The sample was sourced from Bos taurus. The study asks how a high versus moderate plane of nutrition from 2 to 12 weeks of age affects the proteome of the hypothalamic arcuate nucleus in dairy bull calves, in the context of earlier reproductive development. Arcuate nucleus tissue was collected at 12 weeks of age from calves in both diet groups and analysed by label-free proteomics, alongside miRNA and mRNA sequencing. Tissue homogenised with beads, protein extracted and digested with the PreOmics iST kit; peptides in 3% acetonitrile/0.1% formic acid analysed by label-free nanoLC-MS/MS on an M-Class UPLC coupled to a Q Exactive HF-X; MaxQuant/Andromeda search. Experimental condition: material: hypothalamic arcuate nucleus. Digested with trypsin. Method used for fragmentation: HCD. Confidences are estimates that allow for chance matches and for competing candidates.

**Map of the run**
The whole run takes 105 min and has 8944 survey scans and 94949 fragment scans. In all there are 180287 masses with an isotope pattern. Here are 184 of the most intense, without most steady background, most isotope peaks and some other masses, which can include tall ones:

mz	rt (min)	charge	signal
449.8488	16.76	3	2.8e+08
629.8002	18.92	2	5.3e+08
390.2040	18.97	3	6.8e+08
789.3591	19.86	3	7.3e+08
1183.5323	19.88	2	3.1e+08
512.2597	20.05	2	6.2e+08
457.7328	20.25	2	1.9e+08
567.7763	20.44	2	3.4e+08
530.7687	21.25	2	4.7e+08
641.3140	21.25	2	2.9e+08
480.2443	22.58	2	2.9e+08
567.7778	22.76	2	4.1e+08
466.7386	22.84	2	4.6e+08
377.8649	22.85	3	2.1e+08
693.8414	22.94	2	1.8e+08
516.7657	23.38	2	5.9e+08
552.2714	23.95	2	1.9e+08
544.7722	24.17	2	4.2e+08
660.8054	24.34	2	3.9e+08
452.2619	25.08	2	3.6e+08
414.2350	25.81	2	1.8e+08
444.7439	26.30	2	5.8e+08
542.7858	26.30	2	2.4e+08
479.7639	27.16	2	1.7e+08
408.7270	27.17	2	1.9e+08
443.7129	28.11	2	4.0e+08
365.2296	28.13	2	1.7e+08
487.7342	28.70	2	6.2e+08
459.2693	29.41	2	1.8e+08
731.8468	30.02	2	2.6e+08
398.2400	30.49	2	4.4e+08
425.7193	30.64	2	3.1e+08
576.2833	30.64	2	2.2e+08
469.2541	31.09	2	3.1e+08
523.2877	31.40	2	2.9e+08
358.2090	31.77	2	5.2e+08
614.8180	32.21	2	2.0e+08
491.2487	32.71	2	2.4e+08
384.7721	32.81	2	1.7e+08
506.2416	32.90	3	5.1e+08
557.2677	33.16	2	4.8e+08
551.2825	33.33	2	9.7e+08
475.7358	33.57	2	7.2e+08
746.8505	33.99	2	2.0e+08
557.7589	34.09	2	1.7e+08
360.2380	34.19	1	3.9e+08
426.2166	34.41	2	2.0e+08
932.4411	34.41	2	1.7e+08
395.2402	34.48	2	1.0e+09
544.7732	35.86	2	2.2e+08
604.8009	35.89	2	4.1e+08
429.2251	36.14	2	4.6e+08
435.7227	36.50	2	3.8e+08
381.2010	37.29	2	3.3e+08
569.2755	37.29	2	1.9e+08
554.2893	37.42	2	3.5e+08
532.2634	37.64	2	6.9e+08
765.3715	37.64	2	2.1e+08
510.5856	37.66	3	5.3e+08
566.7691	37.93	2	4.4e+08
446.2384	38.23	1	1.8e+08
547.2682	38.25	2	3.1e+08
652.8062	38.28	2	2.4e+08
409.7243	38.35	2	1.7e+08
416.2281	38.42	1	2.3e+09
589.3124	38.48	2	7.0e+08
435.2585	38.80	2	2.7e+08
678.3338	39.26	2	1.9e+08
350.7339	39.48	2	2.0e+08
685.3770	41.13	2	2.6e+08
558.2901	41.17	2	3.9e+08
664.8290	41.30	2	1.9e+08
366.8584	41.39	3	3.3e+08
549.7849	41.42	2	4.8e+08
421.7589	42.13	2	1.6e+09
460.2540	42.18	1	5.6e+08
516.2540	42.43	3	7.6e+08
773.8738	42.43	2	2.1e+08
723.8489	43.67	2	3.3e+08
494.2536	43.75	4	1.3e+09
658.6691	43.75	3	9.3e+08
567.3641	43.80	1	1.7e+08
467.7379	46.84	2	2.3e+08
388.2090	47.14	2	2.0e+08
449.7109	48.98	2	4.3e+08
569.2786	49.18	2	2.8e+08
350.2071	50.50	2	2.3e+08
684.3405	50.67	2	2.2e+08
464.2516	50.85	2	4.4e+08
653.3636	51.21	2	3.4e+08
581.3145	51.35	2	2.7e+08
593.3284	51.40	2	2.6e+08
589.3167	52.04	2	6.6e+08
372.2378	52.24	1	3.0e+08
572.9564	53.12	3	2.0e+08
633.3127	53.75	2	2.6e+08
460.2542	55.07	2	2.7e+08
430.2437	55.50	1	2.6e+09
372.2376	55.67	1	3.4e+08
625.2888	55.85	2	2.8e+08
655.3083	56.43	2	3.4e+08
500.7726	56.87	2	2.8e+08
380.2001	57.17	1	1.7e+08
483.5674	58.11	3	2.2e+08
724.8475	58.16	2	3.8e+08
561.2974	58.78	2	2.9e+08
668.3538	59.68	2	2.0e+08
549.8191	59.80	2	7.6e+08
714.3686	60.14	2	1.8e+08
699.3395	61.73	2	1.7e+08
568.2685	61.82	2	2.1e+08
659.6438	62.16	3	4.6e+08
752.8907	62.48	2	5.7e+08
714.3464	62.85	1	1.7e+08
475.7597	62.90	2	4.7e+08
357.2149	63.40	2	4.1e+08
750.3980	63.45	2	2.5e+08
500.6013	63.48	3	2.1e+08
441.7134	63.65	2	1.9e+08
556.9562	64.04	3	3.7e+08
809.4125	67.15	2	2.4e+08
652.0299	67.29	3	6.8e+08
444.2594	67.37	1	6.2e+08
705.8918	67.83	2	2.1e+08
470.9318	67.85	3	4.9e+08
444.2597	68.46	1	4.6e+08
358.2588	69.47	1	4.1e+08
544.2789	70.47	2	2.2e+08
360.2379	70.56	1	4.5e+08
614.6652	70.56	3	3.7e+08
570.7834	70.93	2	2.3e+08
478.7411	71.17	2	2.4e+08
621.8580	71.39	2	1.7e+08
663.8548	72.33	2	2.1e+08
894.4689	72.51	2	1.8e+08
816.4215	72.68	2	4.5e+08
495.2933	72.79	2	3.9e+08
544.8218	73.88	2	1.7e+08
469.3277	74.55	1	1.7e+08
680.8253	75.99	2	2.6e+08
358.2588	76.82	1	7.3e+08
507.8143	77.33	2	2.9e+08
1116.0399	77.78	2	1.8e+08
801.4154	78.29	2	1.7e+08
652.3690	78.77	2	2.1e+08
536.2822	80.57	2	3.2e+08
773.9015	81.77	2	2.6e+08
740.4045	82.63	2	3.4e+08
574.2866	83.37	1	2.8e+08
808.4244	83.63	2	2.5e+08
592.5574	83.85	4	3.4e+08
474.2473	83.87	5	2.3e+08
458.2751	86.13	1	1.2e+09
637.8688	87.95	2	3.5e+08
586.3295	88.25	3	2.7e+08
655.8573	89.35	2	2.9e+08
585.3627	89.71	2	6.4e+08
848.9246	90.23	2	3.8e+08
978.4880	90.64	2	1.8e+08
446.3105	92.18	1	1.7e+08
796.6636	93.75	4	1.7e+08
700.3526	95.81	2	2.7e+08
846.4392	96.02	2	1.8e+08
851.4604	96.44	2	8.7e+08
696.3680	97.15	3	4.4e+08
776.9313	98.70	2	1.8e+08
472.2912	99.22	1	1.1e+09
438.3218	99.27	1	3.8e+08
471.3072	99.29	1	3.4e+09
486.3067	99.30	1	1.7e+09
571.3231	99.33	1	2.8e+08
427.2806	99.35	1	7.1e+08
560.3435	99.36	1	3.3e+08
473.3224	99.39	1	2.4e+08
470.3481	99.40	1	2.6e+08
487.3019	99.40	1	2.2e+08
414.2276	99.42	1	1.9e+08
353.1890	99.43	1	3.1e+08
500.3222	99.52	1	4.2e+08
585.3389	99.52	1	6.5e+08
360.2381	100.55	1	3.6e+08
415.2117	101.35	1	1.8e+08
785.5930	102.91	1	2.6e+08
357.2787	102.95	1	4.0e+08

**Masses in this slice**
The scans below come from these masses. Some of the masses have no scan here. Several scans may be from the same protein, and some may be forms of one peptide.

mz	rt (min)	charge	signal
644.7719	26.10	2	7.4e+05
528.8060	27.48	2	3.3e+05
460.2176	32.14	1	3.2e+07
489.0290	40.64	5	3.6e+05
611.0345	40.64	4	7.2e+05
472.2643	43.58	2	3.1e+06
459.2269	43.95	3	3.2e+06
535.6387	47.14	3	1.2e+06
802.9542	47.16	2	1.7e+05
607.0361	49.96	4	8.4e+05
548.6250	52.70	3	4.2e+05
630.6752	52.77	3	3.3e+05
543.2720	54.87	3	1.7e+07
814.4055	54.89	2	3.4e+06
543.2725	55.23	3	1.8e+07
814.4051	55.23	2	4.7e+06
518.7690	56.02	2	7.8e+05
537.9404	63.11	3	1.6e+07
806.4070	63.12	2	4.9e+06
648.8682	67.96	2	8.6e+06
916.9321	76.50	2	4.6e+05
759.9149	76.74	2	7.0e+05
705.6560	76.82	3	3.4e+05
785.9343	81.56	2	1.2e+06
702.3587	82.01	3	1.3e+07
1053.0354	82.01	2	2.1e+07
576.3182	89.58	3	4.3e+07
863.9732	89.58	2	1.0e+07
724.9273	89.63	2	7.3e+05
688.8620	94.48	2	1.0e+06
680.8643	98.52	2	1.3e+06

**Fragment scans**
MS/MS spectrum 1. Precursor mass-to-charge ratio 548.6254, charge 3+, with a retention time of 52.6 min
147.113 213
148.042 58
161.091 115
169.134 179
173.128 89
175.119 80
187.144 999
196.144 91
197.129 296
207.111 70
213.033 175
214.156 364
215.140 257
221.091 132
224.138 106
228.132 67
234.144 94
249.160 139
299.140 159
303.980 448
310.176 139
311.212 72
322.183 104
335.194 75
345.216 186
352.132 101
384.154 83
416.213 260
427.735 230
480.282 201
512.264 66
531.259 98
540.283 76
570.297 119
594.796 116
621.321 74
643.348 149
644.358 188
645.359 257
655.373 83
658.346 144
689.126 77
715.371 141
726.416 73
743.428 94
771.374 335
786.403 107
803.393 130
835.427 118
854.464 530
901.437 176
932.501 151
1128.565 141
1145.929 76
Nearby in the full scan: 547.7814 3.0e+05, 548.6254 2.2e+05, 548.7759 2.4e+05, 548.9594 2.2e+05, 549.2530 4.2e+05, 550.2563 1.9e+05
Possible sequences: {"TITSLNLDSNHITSK": "near certain"}
Explained peaks:
187.144: a2
197.129: b2-H2O
416.213: int TSLN
215.140: b2
147.113: y1
901.437: y8
1128.565: y10
715.371: y13^2
786.403: y7
234.144: y2
743.428: b7
335.194: y3
621.321: y11^2
726.416: b7-NH3

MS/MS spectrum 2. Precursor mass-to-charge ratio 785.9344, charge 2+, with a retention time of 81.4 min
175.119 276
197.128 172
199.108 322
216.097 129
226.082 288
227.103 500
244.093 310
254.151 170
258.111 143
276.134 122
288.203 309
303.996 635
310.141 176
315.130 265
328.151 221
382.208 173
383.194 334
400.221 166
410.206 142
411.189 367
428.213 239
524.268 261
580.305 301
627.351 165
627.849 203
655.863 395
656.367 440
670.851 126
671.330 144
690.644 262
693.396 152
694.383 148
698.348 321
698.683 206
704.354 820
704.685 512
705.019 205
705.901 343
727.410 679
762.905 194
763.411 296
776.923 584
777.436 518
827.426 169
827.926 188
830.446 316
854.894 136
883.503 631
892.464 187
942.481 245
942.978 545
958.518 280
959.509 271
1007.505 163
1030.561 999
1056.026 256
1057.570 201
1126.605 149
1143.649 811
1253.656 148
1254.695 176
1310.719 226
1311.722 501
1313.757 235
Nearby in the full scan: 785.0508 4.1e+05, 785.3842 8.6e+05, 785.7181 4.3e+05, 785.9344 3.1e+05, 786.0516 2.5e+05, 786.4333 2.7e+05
Possible sequences: {"QEGIIFVGPPSSAIR": "near certain"}
Explained peaks:
1030.561: y10
1143.649: y11
727.410: y7
883.503: y9
776.923: precursor-H2O^2
411.189: b4-NH3
288.203: y2
175.119: y1
315.130: b3
524.268: b5-NH3
428.213: b4
1313.757: y13
254.151: int VGP
827.426: b8-NH3
400.221: a4
258.111: b2
410.206: b4-H2O
Likely interfering peptide: ENPETEEDVGPVVQHIYELR [z=3] - b2 244.093, y4 580.305, y5 693.396, y6 830.446, y11 1310.719

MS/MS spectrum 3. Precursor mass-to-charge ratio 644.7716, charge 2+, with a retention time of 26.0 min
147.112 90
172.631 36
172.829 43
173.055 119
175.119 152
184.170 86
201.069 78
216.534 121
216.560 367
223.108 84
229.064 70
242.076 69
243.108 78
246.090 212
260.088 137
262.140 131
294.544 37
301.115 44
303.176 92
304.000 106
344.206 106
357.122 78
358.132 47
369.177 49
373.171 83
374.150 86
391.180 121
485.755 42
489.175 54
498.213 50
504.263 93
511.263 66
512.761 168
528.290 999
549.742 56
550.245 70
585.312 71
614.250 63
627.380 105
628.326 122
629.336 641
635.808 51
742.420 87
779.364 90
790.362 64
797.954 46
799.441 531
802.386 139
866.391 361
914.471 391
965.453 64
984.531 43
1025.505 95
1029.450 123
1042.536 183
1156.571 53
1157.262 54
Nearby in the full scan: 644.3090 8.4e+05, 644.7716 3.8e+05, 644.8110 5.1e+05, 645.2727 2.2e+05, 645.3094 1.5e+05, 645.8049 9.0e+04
Possible sequences: {"DGSYSM[Oxidation]QIEDK": "near certain"}
Explained peaks:
866.391: y7
260.088: b3
262.140: y2
1029.450: y8
391.180: y3
173.055: b2
504.263: y4
779.364: y6
147.112: y1
374.150: y3-NH3
373.171: y3-H2O
550.245: y9-H2O^2 M+1
242.076: b3-H2O
965.453: y8-CH4SO
549.742: y9-H2O^2
Likely interfering peptide: MNQDGLTPQQR [z=2] - y1 175.119, b2 246.090, y2 303.176, b4 489.175, y4 528.290, y5 629.336, y6 742.420, y7 799.441, y8 914.471, y10 1156.571

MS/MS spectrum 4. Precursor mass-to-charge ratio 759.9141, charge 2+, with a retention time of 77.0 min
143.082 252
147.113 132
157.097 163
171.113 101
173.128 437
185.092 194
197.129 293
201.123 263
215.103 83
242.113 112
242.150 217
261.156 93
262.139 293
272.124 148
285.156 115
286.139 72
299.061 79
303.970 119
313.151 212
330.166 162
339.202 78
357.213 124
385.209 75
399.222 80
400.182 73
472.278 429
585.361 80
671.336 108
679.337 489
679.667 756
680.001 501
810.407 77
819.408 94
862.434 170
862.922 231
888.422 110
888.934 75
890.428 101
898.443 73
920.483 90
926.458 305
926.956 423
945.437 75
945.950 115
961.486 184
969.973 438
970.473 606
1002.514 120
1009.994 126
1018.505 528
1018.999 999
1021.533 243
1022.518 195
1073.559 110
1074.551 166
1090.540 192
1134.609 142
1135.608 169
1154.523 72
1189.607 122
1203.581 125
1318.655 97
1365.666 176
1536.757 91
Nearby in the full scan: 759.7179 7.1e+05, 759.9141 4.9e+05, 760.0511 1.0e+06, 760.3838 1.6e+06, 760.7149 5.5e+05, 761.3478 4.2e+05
Possible sequences: {"VDGLLTC[Carbamidomethyl]SSVLINK": "very likely"}
Explained peaks:
1021.533: y9
1135.608: y10 M+1
272.124: b3
1134.609: y10
147.113: y1
357.213: y3-NH3
261.156: y2
920.483: y8
215.103: b2
385.209: b4
Likely interfering peptide: AAVPSGASTGIYEALELRDNDK [z=3] - b2 143.082, b3 242.150, y2 262.139, b4 339.202, y8 1002.514, y9 1073.559, y11 1365.666

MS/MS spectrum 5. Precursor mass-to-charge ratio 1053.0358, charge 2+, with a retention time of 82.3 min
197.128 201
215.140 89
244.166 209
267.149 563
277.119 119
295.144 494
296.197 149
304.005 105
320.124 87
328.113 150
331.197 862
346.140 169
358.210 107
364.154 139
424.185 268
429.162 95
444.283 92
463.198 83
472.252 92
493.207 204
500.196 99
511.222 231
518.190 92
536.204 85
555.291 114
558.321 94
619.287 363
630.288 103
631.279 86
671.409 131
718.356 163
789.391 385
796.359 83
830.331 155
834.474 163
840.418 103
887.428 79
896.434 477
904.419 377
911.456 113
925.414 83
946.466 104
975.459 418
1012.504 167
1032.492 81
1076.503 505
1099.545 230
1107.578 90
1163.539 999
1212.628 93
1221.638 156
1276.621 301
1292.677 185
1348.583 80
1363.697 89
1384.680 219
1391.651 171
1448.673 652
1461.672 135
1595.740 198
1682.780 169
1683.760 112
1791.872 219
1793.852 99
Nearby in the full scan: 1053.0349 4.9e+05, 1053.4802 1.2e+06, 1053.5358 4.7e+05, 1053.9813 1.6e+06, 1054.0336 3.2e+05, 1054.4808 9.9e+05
Possible sequences: {"LTVPDDTAANC[Carbamidomethyl]IYLNIPSK": "near certain"}
Explained peaks:
331.197: y3
896.434: y16^2
1791.872: y16
197.128: b2-H2O
1292.677: y11
834.474: y7
1221.638: y10
328.113: int PDD
296.197: b3-H2O
671.409: y6
429.162: int PDDT
558.321: y5
444.283: y4
1107.578: y9
215.140: b2
1363.697: y12
887.428: y16-H2O^2

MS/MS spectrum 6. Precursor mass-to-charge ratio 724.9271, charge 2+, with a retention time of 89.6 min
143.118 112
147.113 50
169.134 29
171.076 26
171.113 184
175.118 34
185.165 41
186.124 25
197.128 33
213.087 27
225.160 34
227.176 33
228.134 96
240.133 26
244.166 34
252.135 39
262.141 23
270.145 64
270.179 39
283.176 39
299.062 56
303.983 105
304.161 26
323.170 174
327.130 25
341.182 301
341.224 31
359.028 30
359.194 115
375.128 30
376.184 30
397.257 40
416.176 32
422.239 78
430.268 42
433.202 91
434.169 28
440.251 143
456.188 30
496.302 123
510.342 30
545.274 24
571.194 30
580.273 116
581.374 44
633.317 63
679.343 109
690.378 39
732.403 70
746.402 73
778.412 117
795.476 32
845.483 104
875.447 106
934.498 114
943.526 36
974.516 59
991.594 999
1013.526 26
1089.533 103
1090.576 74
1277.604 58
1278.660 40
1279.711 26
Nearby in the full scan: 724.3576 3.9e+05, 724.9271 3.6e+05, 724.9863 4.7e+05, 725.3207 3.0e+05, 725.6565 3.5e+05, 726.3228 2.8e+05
Possible sequences: {"AVSTVPVVDALHLK": "near certain"}
Explained peaks:
991.594: y9
341.182: b4-H2O
171.113: b2
440.251: b5-H2O
496.302: y9^2
359.194: b4
143.118: a2
147.113: y1
581.374: y5
397.257: y3
197.128: int VP
795.476: y7
510.342: y4
169.134: int VP-CO
240.133: b3-H2O

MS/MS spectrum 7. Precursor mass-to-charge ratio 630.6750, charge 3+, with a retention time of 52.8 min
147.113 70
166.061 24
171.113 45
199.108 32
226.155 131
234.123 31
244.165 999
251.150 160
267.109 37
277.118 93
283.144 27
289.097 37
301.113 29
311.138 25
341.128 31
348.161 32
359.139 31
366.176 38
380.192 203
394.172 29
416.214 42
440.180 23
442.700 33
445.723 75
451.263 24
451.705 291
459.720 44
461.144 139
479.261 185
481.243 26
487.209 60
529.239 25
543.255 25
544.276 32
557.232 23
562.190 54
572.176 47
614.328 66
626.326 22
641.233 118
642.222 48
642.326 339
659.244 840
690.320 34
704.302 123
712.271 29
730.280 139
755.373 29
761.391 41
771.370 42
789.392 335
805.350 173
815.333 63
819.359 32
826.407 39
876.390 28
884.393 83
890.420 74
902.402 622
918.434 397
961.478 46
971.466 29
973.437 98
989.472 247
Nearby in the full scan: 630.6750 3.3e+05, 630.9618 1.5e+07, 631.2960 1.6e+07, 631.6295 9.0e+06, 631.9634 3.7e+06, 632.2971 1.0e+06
Possible sequences: {"LHDIEFYKARVEELK": "very likely"}
Explained peaks:
918.434: b7
479.261: b4
251.150: b2
147.113: y1
459.720: b7^2
366.176: b3
755.373: b6
451.263: a4
Likely interfering peptide: LHEVYFEAPTC[Carbamidomethyl]QGDPK [z=3] - y2 244.165, b3 380.192, y4 416.214, b5 642.326, y6 704.302, b6 789.392, y7 805.350, y8 902.402, y9 973.437, b8 989.472

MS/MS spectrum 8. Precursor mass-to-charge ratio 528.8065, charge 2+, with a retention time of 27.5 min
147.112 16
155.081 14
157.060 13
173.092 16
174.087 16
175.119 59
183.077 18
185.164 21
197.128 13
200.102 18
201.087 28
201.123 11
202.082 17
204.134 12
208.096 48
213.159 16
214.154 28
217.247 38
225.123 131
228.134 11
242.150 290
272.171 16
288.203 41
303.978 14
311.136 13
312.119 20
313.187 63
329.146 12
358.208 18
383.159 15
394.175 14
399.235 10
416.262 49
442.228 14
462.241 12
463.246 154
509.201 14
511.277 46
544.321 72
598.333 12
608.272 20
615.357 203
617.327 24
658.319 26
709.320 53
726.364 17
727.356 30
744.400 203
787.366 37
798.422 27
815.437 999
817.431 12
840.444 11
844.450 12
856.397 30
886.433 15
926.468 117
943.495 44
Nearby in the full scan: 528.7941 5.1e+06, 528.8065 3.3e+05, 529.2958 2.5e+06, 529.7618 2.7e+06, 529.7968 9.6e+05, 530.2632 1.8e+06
Possible sequences: {"LVVQSTAPGGK": "likely"}
Explained peaks:
617.327: y7
185.164: a2
358.208: y4
147.112: y1
213.159: b2
204.134: y2
844.450: y9
Likely interfering peptide: LQAEAQQLR [z=2] - y1 175.119, b2 242.150, y2 288.203, b3 313.187, y3 416.262, b4 442.228, y4 544.321, y5 615.357, y6 744.400, y7 815.437, y8 943.495

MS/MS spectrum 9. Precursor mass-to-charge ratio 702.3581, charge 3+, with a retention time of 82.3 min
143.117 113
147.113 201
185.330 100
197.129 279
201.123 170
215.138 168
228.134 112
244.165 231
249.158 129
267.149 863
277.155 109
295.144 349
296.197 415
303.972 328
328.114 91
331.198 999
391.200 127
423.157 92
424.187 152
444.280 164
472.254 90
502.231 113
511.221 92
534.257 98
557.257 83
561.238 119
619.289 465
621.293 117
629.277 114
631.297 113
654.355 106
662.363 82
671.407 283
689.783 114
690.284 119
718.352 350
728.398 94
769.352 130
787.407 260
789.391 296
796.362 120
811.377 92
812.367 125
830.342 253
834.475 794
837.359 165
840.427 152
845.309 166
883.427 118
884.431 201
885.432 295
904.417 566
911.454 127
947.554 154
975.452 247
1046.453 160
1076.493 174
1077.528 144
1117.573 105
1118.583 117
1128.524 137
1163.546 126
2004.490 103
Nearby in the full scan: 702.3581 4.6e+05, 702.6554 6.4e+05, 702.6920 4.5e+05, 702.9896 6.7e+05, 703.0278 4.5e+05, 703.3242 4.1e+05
Same neutral mass as scan 5, in a different charge state and at about the same time. The peaks in common include that scan's b2, y3, y4, y6 and y7.
Possible sequences: {"LTVPDDTAANC[Carbamidomethyl]IYLNIPSK": "very likely"}
Explained peaks:
331.198: y3
834.475: y7
296.197: b3-H2O
671.407: y6
197.129: b2-H2O
147.113: y1
884.431: b9
215.138: b2
444.280: y4
947.554: y8
391.200: int YLN
328.114: int PDD

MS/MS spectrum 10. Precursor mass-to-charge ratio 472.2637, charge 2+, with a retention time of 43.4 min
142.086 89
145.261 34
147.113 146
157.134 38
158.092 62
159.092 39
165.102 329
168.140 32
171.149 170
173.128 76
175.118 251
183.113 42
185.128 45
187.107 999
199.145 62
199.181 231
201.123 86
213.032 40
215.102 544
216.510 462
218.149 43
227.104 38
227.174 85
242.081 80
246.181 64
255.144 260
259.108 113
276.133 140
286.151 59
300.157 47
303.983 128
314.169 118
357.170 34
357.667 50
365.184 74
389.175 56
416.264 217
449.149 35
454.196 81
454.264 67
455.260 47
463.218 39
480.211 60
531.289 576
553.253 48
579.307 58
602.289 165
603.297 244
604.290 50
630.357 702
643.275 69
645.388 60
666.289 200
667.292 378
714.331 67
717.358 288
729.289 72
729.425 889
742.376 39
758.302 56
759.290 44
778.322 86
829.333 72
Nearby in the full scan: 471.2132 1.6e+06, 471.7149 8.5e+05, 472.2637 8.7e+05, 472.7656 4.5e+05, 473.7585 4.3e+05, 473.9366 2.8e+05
Possible sequences: {"DVVVDIQR": "near certain"}
Explained peaks:
187.107: a2
729.425: y6
630.357: y5
531.289: y4
215.102: b2
175.118: y1
416.264: y3
171.149: int VV-CO
314.169: b3
158.092: y1-NH3
199.145: int VV
286.151: y2-NH3

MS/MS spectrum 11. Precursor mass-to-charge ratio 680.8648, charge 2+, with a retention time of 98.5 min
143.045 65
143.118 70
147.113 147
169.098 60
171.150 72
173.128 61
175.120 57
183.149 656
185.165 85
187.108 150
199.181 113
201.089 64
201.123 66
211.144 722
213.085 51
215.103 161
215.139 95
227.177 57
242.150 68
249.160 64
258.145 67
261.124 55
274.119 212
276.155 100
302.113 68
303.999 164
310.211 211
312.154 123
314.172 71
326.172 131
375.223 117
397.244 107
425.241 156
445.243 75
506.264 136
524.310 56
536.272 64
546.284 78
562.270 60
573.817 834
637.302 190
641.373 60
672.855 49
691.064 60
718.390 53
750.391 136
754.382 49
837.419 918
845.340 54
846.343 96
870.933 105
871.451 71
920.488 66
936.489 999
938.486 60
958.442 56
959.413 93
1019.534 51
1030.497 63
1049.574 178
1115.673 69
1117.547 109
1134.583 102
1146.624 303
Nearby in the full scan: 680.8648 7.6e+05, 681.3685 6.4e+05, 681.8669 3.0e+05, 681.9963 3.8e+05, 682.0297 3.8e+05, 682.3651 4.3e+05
Possible sequences: {"VDPLVSLMMVEK": "near certain"}
Explained peaks:
936.489: y8
837.419: y7
573.817: y10^2
211.144: int PL
183.149: int PL-CO
1146.624: y10
310.211: int PLV
637.302: y5
1049.574: y9
215.103: b2
425.241: b4
187.108: a2
147.113: y1
750.391: y6
506.264: y4
326.172: int DPL
312.154: b3
375.223: y3
397.244: a4
276.155: y2
258.145: y2-H2O
201.123: int SL
173.128: int SL-CO
641.373: int PLVSLM
524.310: b5
213.085: int DP

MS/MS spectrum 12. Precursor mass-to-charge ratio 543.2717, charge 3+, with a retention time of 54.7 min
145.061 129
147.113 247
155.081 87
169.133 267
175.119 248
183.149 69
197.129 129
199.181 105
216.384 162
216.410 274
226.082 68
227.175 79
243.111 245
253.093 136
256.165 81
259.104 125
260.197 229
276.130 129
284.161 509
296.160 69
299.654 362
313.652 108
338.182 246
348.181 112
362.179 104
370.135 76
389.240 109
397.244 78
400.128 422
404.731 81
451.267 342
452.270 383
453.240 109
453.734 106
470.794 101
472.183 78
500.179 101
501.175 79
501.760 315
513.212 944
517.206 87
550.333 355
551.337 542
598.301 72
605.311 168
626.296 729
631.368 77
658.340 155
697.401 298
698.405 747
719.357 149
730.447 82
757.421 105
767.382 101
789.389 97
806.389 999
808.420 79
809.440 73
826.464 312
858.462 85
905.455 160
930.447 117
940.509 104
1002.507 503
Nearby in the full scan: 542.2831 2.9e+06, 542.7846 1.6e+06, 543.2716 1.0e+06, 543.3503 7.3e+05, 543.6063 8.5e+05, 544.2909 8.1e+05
Possible sequences: {"DHM[Oxidation]LIPVSNSELEK": "near certain"}
Explained peaks:
806.389: y7
513.212: b4
626.296: b5
284.161: int PVS
1002.507: y9
400.128: b3
501.760: y9^2
147.113: y1
605.311: y5
905.455: y8
719.357: y6
253.093: b2
389.240: y3
313.652: b5^2
362.179: b6^2
397.244: int IPVS
598.301: a5
Likely interfering peptide: SGNQFVLYR [z=2] - b2 145.061, y1 175.119, b3 259.104, y2 338.182, y3 451.267, y4 550.333, y5 697.401

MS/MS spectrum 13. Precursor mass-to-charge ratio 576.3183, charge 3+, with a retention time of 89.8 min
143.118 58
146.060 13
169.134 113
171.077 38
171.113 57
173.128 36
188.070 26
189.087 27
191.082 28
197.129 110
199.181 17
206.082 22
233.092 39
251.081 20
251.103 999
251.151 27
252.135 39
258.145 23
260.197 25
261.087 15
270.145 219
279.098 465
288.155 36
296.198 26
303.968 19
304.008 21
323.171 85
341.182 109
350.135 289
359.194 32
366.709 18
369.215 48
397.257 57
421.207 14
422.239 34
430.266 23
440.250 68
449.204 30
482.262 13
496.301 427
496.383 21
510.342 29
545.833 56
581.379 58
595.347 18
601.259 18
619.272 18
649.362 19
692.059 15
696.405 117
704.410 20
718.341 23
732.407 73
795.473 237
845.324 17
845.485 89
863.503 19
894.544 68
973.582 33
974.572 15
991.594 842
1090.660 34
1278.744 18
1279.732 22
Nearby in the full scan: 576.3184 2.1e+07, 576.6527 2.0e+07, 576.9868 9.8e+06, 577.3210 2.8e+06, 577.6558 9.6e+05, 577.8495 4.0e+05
Against scan 6, this peptide measures about 278.09 Da heavier. Shared peaks include scan 6's y3, y4, y5, y7, y9 and y9^2. Moved by the same mass: that scan's b2 to 449.204 (b4 here).
Possible sequences: {"DYAVSTVPVVDALHLK": "near certain"}
Explained peaks:
251.103: a2
991.594: y9
279.098: b2
496.301: y9^2
350.135: b3
795.473: y7
270.145: int VST-H2O
696.405: y6
169.134: int VP-CO
197.129: int VP
894.544: y8
143.118: int AV-CO
581.379: y5
171.113: int AV
397.257: y3
545.833: y10^2
171.077: int ST-H2O
288.155: int VST
1090.660: y10
973.582: y9-H2O
359.194: int AVST
449.204: b4
510.342: y4
189.087: int ST
251.151: int LH
296.198: int VPV
260.197: y2
718.341: b7-H2O
258.145: int AVS
619.272: b6-H2O
595.347: int PVVDAL
1278.744: y12
261.087: b2-H2O
974.572: y9-NH3
421.207: a4
482.262: int PVVDA

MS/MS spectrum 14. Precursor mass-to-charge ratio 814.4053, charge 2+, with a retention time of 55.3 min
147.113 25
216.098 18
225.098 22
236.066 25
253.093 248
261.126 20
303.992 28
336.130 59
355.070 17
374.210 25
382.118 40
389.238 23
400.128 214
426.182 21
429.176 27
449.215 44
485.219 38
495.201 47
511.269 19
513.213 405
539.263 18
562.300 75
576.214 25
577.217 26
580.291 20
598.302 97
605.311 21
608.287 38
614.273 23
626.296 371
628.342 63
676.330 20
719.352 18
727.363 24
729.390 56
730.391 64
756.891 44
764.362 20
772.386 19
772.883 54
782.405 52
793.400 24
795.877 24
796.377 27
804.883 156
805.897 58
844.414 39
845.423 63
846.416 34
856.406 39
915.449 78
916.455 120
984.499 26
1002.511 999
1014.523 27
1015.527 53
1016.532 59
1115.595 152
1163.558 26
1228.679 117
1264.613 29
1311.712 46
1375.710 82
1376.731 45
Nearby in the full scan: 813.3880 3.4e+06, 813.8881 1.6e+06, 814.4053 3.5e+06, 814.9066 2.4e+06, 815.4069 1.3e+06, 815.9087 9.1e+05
Same neutral mass as scan 12, in a different charge state. Shared peaks include that scan's b3, b4, b5, y1, y3, y5, y6 and y9.
Possible sequences: {"DHM[Oxidation]LIPVSNSELEK": "near certain"}
Explained peaks:
1002.511: y9
513.213: b4
626.296: b5
253.093: b2
400.128: b3
1115.595: y10
1228.679: y11
598.302: a5
1375.710: y12
562.300: b5-CH4SO
336.130: b3-CH4SO
805.897: precursor-NH3^2
782.405: precursor-CH4SO^2
495.201: b4-H2O
1311.712: y12-CH4SO
756.891: y13^2
449.215: b4-CH4SO
382.118: b3-H2O
485.219: a4
608.287: b5-H2O
984.499: y9-H2O
374.210: int M[Oxidation]LI
147.113: y1
389.238: y3
225.098: a2
605.311: y5
261.126: int M[Oxidation]L
511.269: int HM[Oxidation]LI
719.352: y6
Likely interfering peptide: QSFTM[Oxidation]VADTPENLR [z=2] - b2 216.098, y5 628.342, y6 729.390, y7 844.414, y8 915.449, y9 1014.523

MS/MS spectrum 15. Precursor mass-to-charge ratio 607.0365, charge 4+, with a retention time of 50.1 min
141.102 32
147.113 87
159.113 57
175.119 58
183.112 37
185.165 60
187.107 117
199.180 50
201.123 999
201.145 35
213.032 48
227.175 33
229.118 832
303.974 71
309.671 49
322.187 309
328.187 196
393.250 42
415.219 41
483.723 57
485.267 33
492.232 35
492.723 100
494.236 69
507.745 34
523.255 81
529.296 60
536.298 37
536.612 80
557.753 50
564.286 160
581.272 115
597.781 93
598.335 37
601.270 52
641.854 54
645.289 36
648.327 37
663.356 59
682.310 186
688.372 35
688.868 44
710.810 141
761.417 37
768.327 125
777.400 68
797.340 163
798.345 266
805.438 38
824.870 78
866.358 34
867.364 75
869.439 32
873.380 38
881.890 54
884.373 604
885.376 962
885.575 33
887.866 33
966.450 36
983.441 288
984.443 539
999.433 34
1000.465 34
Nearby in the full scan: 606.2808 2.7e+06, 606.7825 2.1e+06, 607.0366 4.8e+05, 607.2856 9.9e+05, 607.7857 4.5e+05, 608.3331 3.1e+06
Possible sequences: {"LAHGGQVNLDMEDHRDEDFVK": "near certain"}
Explained peaks:
322.187: b3
682.310: b13-NH3^2
564.286: b6
710.810: y11^2
768.327: y12^2
147.113: y1
523.255: y8^2
824.870: y13^2
777.400: b8
663.356: b7
881.890: y14^2
393.250: y3
873.380: y14-NH3^2
645.289: y10^2

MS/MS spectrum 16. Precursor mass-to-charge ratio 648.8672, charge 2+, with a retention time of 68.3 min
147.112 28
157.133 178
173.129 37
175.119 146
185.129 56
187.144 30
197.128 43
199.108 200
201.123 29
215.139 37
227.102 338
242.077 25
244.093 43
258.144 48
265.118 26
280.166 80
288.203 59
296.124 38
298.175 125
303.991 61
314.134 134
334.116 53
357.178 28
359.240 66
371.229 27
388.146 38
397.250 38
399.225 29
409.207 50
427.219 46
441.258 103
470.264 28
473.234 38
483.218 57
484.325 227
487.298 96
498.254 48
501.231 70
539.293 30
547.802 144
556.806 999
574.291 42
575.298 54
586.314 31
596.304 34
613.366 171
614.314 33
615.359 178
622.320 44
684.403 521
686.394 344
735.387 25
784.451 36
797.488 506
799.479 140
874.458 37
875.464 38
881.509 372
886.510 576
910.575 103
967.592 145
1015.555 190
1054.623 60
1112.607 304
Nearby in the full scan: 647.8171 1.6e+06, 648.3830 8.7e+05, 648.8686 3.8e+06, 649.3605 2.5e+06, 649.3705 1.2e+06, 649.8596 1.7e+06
Possible sequences: {"ALPESLAQQALR": "near certain"}
Explained peaks:
556.806: y10^2
886.510: y8
686.394: y6
227.102: int PE
1112.607: y10
199.108: int PE-CO
1015.555: y9
615.359: y5
157.133: a2
175.119: y1
547.802: y10-H2O^2
799.479: y7
314.134: int PES
487.298: y4
359.240: y3
288.203: y2
185.129: b2
498.254: b5
427.219: int LPES
296.124: int PES-H2O
173.129: int SL-CO
201.123: int SL
470.264: a5

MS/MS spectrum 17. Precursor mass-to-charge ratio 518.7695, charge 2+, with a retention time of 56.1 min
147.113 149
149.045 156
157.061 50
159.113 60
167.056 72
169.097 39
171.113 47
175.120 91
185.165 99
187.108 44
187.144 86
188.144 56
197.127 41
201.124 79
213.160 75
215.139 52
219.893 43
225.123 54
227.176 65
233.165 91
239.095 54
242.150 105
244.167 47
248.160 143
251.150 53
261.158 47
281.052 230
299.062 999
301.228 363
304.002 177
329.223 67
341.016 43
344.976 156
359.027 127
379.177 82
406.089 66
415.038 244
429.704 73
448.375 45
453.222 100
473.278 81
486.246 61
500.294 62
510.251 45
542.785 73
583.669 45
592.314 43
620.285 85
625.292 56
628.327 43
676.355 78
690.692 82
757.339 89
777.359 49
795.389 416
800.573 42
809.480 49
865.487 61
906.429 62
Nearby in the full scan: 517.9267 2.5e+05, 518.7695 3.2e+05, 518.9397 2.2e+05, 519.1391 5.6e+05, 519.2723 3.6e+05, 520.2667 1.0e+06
Possible sequences: {"IQGLDFDTK": "near certain"}
Explained peaks:
795.389: y7
147.113: y1
248.160: y2
242.150: b2
453.222: y8-H2O^2
906.429: y8-NH3
225.123: b2-NH3
510.251: y4

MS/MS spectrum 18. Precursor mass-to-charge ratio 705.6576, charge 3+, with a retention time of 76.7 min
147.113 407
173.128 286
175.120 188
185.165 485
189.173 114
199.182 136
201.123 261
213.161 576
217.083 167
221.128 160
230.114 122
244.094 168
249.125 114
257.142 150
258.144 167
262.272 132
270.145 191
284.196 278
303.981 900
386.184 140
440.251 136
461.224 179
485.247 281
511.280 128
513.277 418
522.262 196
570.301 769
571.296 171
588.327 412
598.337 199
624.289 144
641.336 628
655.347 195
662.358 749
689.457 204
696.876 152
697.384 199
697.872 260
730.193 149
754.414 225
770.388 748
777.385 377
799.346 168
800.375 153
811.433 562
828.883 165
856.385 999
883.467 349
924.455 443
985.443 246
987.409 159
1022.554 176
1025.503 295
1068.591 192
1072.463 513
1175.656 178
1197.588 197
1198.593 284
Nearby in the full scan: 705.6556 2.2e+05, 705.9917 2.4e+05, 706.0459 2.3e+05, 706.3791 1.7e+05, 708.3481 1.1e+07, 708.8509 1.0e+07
Possible sequences: {"TFHVLGDLC[Carbamidomethyl]SEGDC[Carbamidomethyl]TYLK": "near certain"}
Explained peaks:
856.385: y7
770.388: b7
1072.463: y9
147.113: y1
883.467: b8
1025.503: b9-H2O
485.247: b4
985.443: y8
598.337: b5
522.262: b9^2
655.347: b6
221.128: a2
386.184: b3
249.125: b2
Likely interfering peptide: VLATTFDPYLGGR [z=2] - y1 175.120, b2 213.161, b3 284.196, y7 777.385, y8 924.455, y11 1197.588

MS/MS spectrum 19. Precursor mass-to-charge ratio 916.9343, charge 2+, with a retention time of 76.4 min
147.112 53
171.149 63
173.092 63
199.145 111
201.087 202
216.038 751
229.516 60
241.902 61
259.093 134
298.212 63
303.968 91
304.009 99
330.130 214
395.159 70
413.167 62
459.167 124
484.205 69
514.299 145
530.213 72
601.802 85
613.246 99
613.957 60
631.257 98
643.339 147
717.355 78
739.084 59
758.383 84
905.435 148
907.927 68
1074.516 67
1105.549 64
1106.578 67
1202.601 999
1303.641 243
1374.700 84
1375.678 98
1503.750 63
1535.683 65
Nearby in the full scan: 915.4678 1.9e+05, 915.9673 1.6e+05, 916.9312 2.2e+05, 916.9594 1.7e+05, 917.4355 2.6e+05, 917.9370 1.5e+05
Possible sequences: {"AEEEATPSIFDEPLER": "near certain"}
Explained peaks:
1202.601: y10
1303.641: y11
330.130: b3
201.087: b2
905.435: y7
643.339: y5
514.299: y4
259.093: int EE
459.167: b4
613.246: b6-H2O
631.257: b6
601.802: y10^2
758.383: y6
1374.700: y12
530.213: b5
907.927: precursor-H2O^2
1105.549: y9
173.092: a2
1503.750: y13

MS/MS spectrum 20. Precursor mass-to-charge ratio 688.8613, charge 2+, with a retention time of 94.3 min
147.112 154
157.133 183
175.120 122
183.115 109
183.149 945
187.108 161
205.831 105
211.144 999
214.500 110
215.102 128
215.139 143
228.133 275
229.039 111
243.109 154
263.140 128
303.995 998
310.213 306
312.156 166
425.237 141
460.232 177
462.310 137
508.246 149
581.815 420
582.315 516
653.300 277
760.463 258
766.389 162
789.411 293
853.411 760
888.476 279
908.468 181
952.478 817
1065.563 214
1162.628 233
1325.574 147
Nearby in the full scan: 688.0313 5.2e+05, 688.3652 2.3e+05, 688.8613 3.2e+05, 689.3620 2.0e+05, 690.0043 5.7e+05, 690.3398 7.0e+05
Compared with scan 11, this peptide measures about 15.99 Da heavier. Shared peaks include that scan's b2, b3, b4 and y1. Shifted by that mass: scan 11's y5 to 653.300, y6 to 766.389, y7 to 853.411, y8 to 952.478, y9 to 1065.563.
Possible sequences: {"VDPLVSLMM[Oxidation]VEK": "likely", "VDPLVSLM[Oxidation]MVEK": "long shot"}
Localization is not certain.
Explained peaks, taking the likeliest candidate:
952.478: y8
853.411: y7
582.315: y10^2 M+1
581.815: y10^2
310.213: int PLV
789.411: y7-CH4SO
653.300: y5
1162.628: y10
1065.563: y9
312.156: b3
766.389: y6
187.108: a2
147.112: y1
425.237: b4
215.102: b2

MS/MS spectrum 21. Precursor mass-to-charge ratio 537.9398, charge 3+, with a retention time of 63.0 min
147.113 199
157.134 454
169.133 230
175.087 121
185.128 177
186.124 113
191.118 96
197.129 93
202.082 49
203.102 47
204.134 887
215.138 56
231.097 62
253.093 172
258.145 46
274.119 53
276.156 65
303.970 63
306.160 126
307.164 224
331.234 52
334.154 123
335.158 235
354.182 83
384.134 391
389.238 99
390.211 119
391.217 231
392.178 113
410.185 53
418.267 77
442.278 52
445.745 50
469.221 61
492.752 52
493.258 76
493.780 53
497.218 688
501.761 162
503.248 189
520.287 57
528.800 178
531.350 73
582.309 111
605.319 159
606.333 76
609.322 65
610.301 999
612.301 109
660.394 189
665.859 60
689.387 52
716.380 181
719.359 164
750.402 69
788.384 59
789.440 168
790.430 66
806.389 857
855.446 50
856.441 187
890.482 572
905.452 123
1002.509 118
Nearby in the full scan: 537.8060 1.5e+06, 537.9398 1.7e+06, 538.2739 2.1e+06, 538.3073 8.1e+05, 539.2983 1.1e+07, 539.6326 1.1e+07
Relative to scan 12, this peptide measures about 16.00 Da lighter. Recurring here: scan 12's y1, y3, y5, y6, y7, y8, y9 and y9^2. Moved by the same mass, divided by the ion's charge: that scan's b3 to 384.134, b4 to 497.218, b5 to 610.301, b6^2 to 354.182.
Possible sequences: {"DHMLIPVSNSELEK": "near certain"}
Explained peaks:
610.301: b5
806.389: y7
497.218: b4
384.134: b3
169.133: int PV-CO
147.113: y1
253.093: b2
719.359: y6
501.761: y9^2
605.319: y5
905.452: y8
1002.509: y9
582.309: a5
612.301: b11^2
389.238: y3
197.129: int PV
354.182: b6^2
606.333: y11-NH3^2
276.156: y2
469.221: a4
788.384: y7-H2O
492.752: y9-H2O^2
202.082: int SN
258.145: y2-H2O
Likely interfering peptide: ALTEELSALK [z=2] - b2 185.128, y3 331.234, y4 418.267, y5 531.350, y6 660.394, y7 789.440, y8 890.482

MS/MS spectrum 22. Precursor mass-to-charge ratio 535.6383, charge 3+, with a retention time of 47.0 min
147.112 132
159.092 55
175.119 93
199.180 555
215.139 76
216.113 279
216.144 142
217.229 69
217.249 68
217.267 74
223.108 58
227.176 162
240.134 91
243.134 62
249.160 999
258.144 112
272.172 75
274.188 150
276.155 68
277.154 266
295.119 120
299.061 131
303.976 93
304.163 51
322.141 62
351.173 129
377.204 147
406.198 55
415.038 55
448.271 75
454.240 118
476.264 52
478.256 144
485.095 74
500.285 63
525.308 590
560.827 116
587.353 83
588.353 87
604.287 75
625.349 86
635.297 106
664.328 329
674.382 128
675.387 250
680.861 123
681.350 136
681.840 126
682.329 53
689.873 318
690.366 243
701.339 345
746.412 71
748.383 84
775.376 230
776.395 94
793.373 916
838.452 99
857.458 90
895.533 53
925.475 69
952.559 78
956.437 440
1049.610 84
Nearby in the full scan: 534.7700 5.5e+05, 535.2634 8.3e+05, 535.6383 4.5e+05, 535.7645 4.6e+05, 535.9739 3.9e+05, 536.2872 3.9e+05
Possible sequences: {"IIEEAPGPGIKPEVR": "near certain"}
Explained peaks:
525.308: y10^2
199.180: a2
689.873: y13^2
227.176: b2
274.188: y2
680.861: y13-H2O^2
560.827: y11^2
175.119: y1
625.349: y12^2
1049.610: y10
952.559: y9
448.271: y8^2
746.412: y14^2
500.285: y4
895.533: y8

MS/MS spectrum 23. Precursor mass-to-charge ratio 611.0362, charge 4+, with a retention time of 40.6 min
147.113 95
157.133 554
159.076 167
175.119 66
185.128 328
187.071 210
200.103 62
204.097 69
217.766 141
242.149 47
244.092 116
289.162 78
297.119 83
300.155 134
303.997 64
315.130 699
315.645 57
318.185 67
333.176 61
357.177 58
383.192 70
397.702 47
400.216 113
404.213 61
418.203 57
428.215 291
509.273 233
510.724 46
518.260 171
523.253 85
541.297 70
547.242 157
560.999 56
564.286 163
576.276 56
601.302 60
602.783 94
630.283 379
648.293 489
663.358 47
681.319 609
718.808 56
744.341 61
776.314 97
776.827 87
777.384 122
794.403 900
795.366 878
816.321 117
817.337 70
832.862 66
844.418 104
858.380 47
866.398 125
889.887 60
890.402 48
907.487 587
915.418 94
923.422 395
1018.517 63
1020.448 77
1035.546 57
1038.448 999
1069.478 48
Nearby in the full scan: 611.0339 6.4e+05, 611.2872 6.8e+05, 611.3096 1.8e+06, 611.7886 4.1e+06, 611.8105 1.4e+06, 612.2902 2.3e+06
Compared with scan 15, this peptide measures about 16.00 Da heavier. The peaks in common include that scan's b6, b7, y1 and y8^2. Shifted by that mass, divided by the ion's charge: that scan's y11^2 to 718.808, y12^2 to 776.314, y13^2 to 832.862, y14^2 to 889.887.
Possible sequences: {"LAHGGQVNLDM[Oxidation]EDHRDEDFVK": "very likely"}
Explained peaks:
157.133: a2
185.128: b2
564.286: b6
776.314: y12^2
147.113: y1
523.253: y8^2
832.862: y13^2
889.887: y14^2
718.808: y11^2
663.358: b7

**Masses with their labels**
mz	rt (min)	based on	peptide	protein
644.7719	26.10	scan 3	DGSYSM[Oxidation]QIEDK	MCCC1
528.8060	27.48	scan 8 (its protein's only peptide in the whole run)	LVVQSTAPGGK (uncertain)	RFX1, if the peptide is right (rests on one peptide)
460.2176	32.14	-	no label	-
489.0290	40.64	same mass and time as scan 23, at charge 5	LAHGGQVNLDM[Oxidation]EDHRDEDFVK	NSFL1C
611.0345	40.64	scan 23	LAHGGQVNLDM[Oxidation]EDHRDEDFVK	NSFL1C
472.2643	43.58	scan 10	DVVVDIQR	NUDC
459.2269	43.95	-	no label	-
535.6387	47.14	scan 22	IIEEAPGPGIKPEVR	MCCC1
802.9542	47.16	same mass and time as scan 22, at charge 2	IIEEAPGPGIKPEVR	MCCC1
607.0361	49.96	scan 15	LAHGGQVNLDMEDHRDEDFVK	NSFL1C
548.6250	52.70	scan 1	TITSLNLDSNHITSK	LMOD1
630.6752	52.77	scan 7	LHDIEFYKARVEELK	CCDC88A
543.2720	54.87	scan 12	DHM[Oxidation]LIPVSNSELEK	DDAH1
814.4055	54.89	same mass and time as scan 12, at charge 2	DHM[Oxidation]LIPVSNSELEK	DDAH1
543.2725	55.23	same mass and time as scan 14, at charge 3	DHM[Oxidation]LIPVSNSELEK	DDAH1
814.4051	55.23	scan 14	DHM[Oxidation]LIPVSNSELEK	DDAH1
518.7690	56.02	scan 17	IQGLDFDTK	CCDC88A
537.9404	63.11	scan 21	DHMLIPVSNSELEK	DDAH1
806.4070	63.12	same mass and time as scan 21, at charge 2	DHMLIPVSNSELEK	DDAH1
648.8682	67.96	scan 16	ALPESLAQQALR	DDAH1
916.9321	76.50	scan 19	AEEEATPSIFDEPLER	LMOD1
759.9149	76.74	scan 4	VDGLLTC[Carbamidomethyl]SSVLINK	DDAH1
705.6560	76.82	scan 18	TFHVLGDLC[Carbamidomethyl]SEGDC[Carbamidomethyl]TYLK	MCCC1
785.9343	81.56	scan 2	QEGIIFVGPPSSAIR	MCCC1
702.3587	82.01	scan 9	LTVPDDTAANC[Carbamidomethyl]IYLNIPSK	DDAH1
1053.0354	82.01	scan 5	LTVPDDTAANC[Carbamidomethyl]IYLNIPSK	DDAH1
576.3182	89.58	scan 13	DYAVSTVPVVDALHLK	DDAH1
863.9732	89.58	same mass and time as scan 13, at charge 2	DYAVSTVPVVDALHLK	DDAH1
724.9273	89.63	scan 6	AVSTVPVVDALHLK	DDAH1
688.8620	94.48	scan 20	VDPLVSLMM[Oxidation]VEK (site uncertain)	PSMC5
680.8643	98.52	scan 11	VDPLVSLMMVEK	PSMC5

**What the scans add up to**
- Scans 1 and 19: 2 peptides of Leiomodin-1 (LMOD1, A4IFK3). These scans cover residues 283-298 and 362-376 of its 578 residues.
- Scans 2, 3, 18 and 22: 4 peptides of Methylcrotonoyl-CoA carboxylase subunit alpha, mitochondrial (MCCC1, E1BGC1). These scans cover residues 168-182, 309-323 and 595-623 of its 749 residues.
- Scans 4, 5, 6, 9, 12, 13, 14, 16 and 21: 6 peptides of N(G),N(G)-dimethylarginine dimethylaminohydrolase 1 (DDAH1, P56965). These scans cover residues 20-31, 160-175, 212-230 and 254-281 of its 285 residues.
- Scans 7 and 17: 2 peptides of Coiled-coil domain containing 88A (CCDC88A, F1MAY4). These scans cover residues 145-153 and 336-350 of its 2025 residues.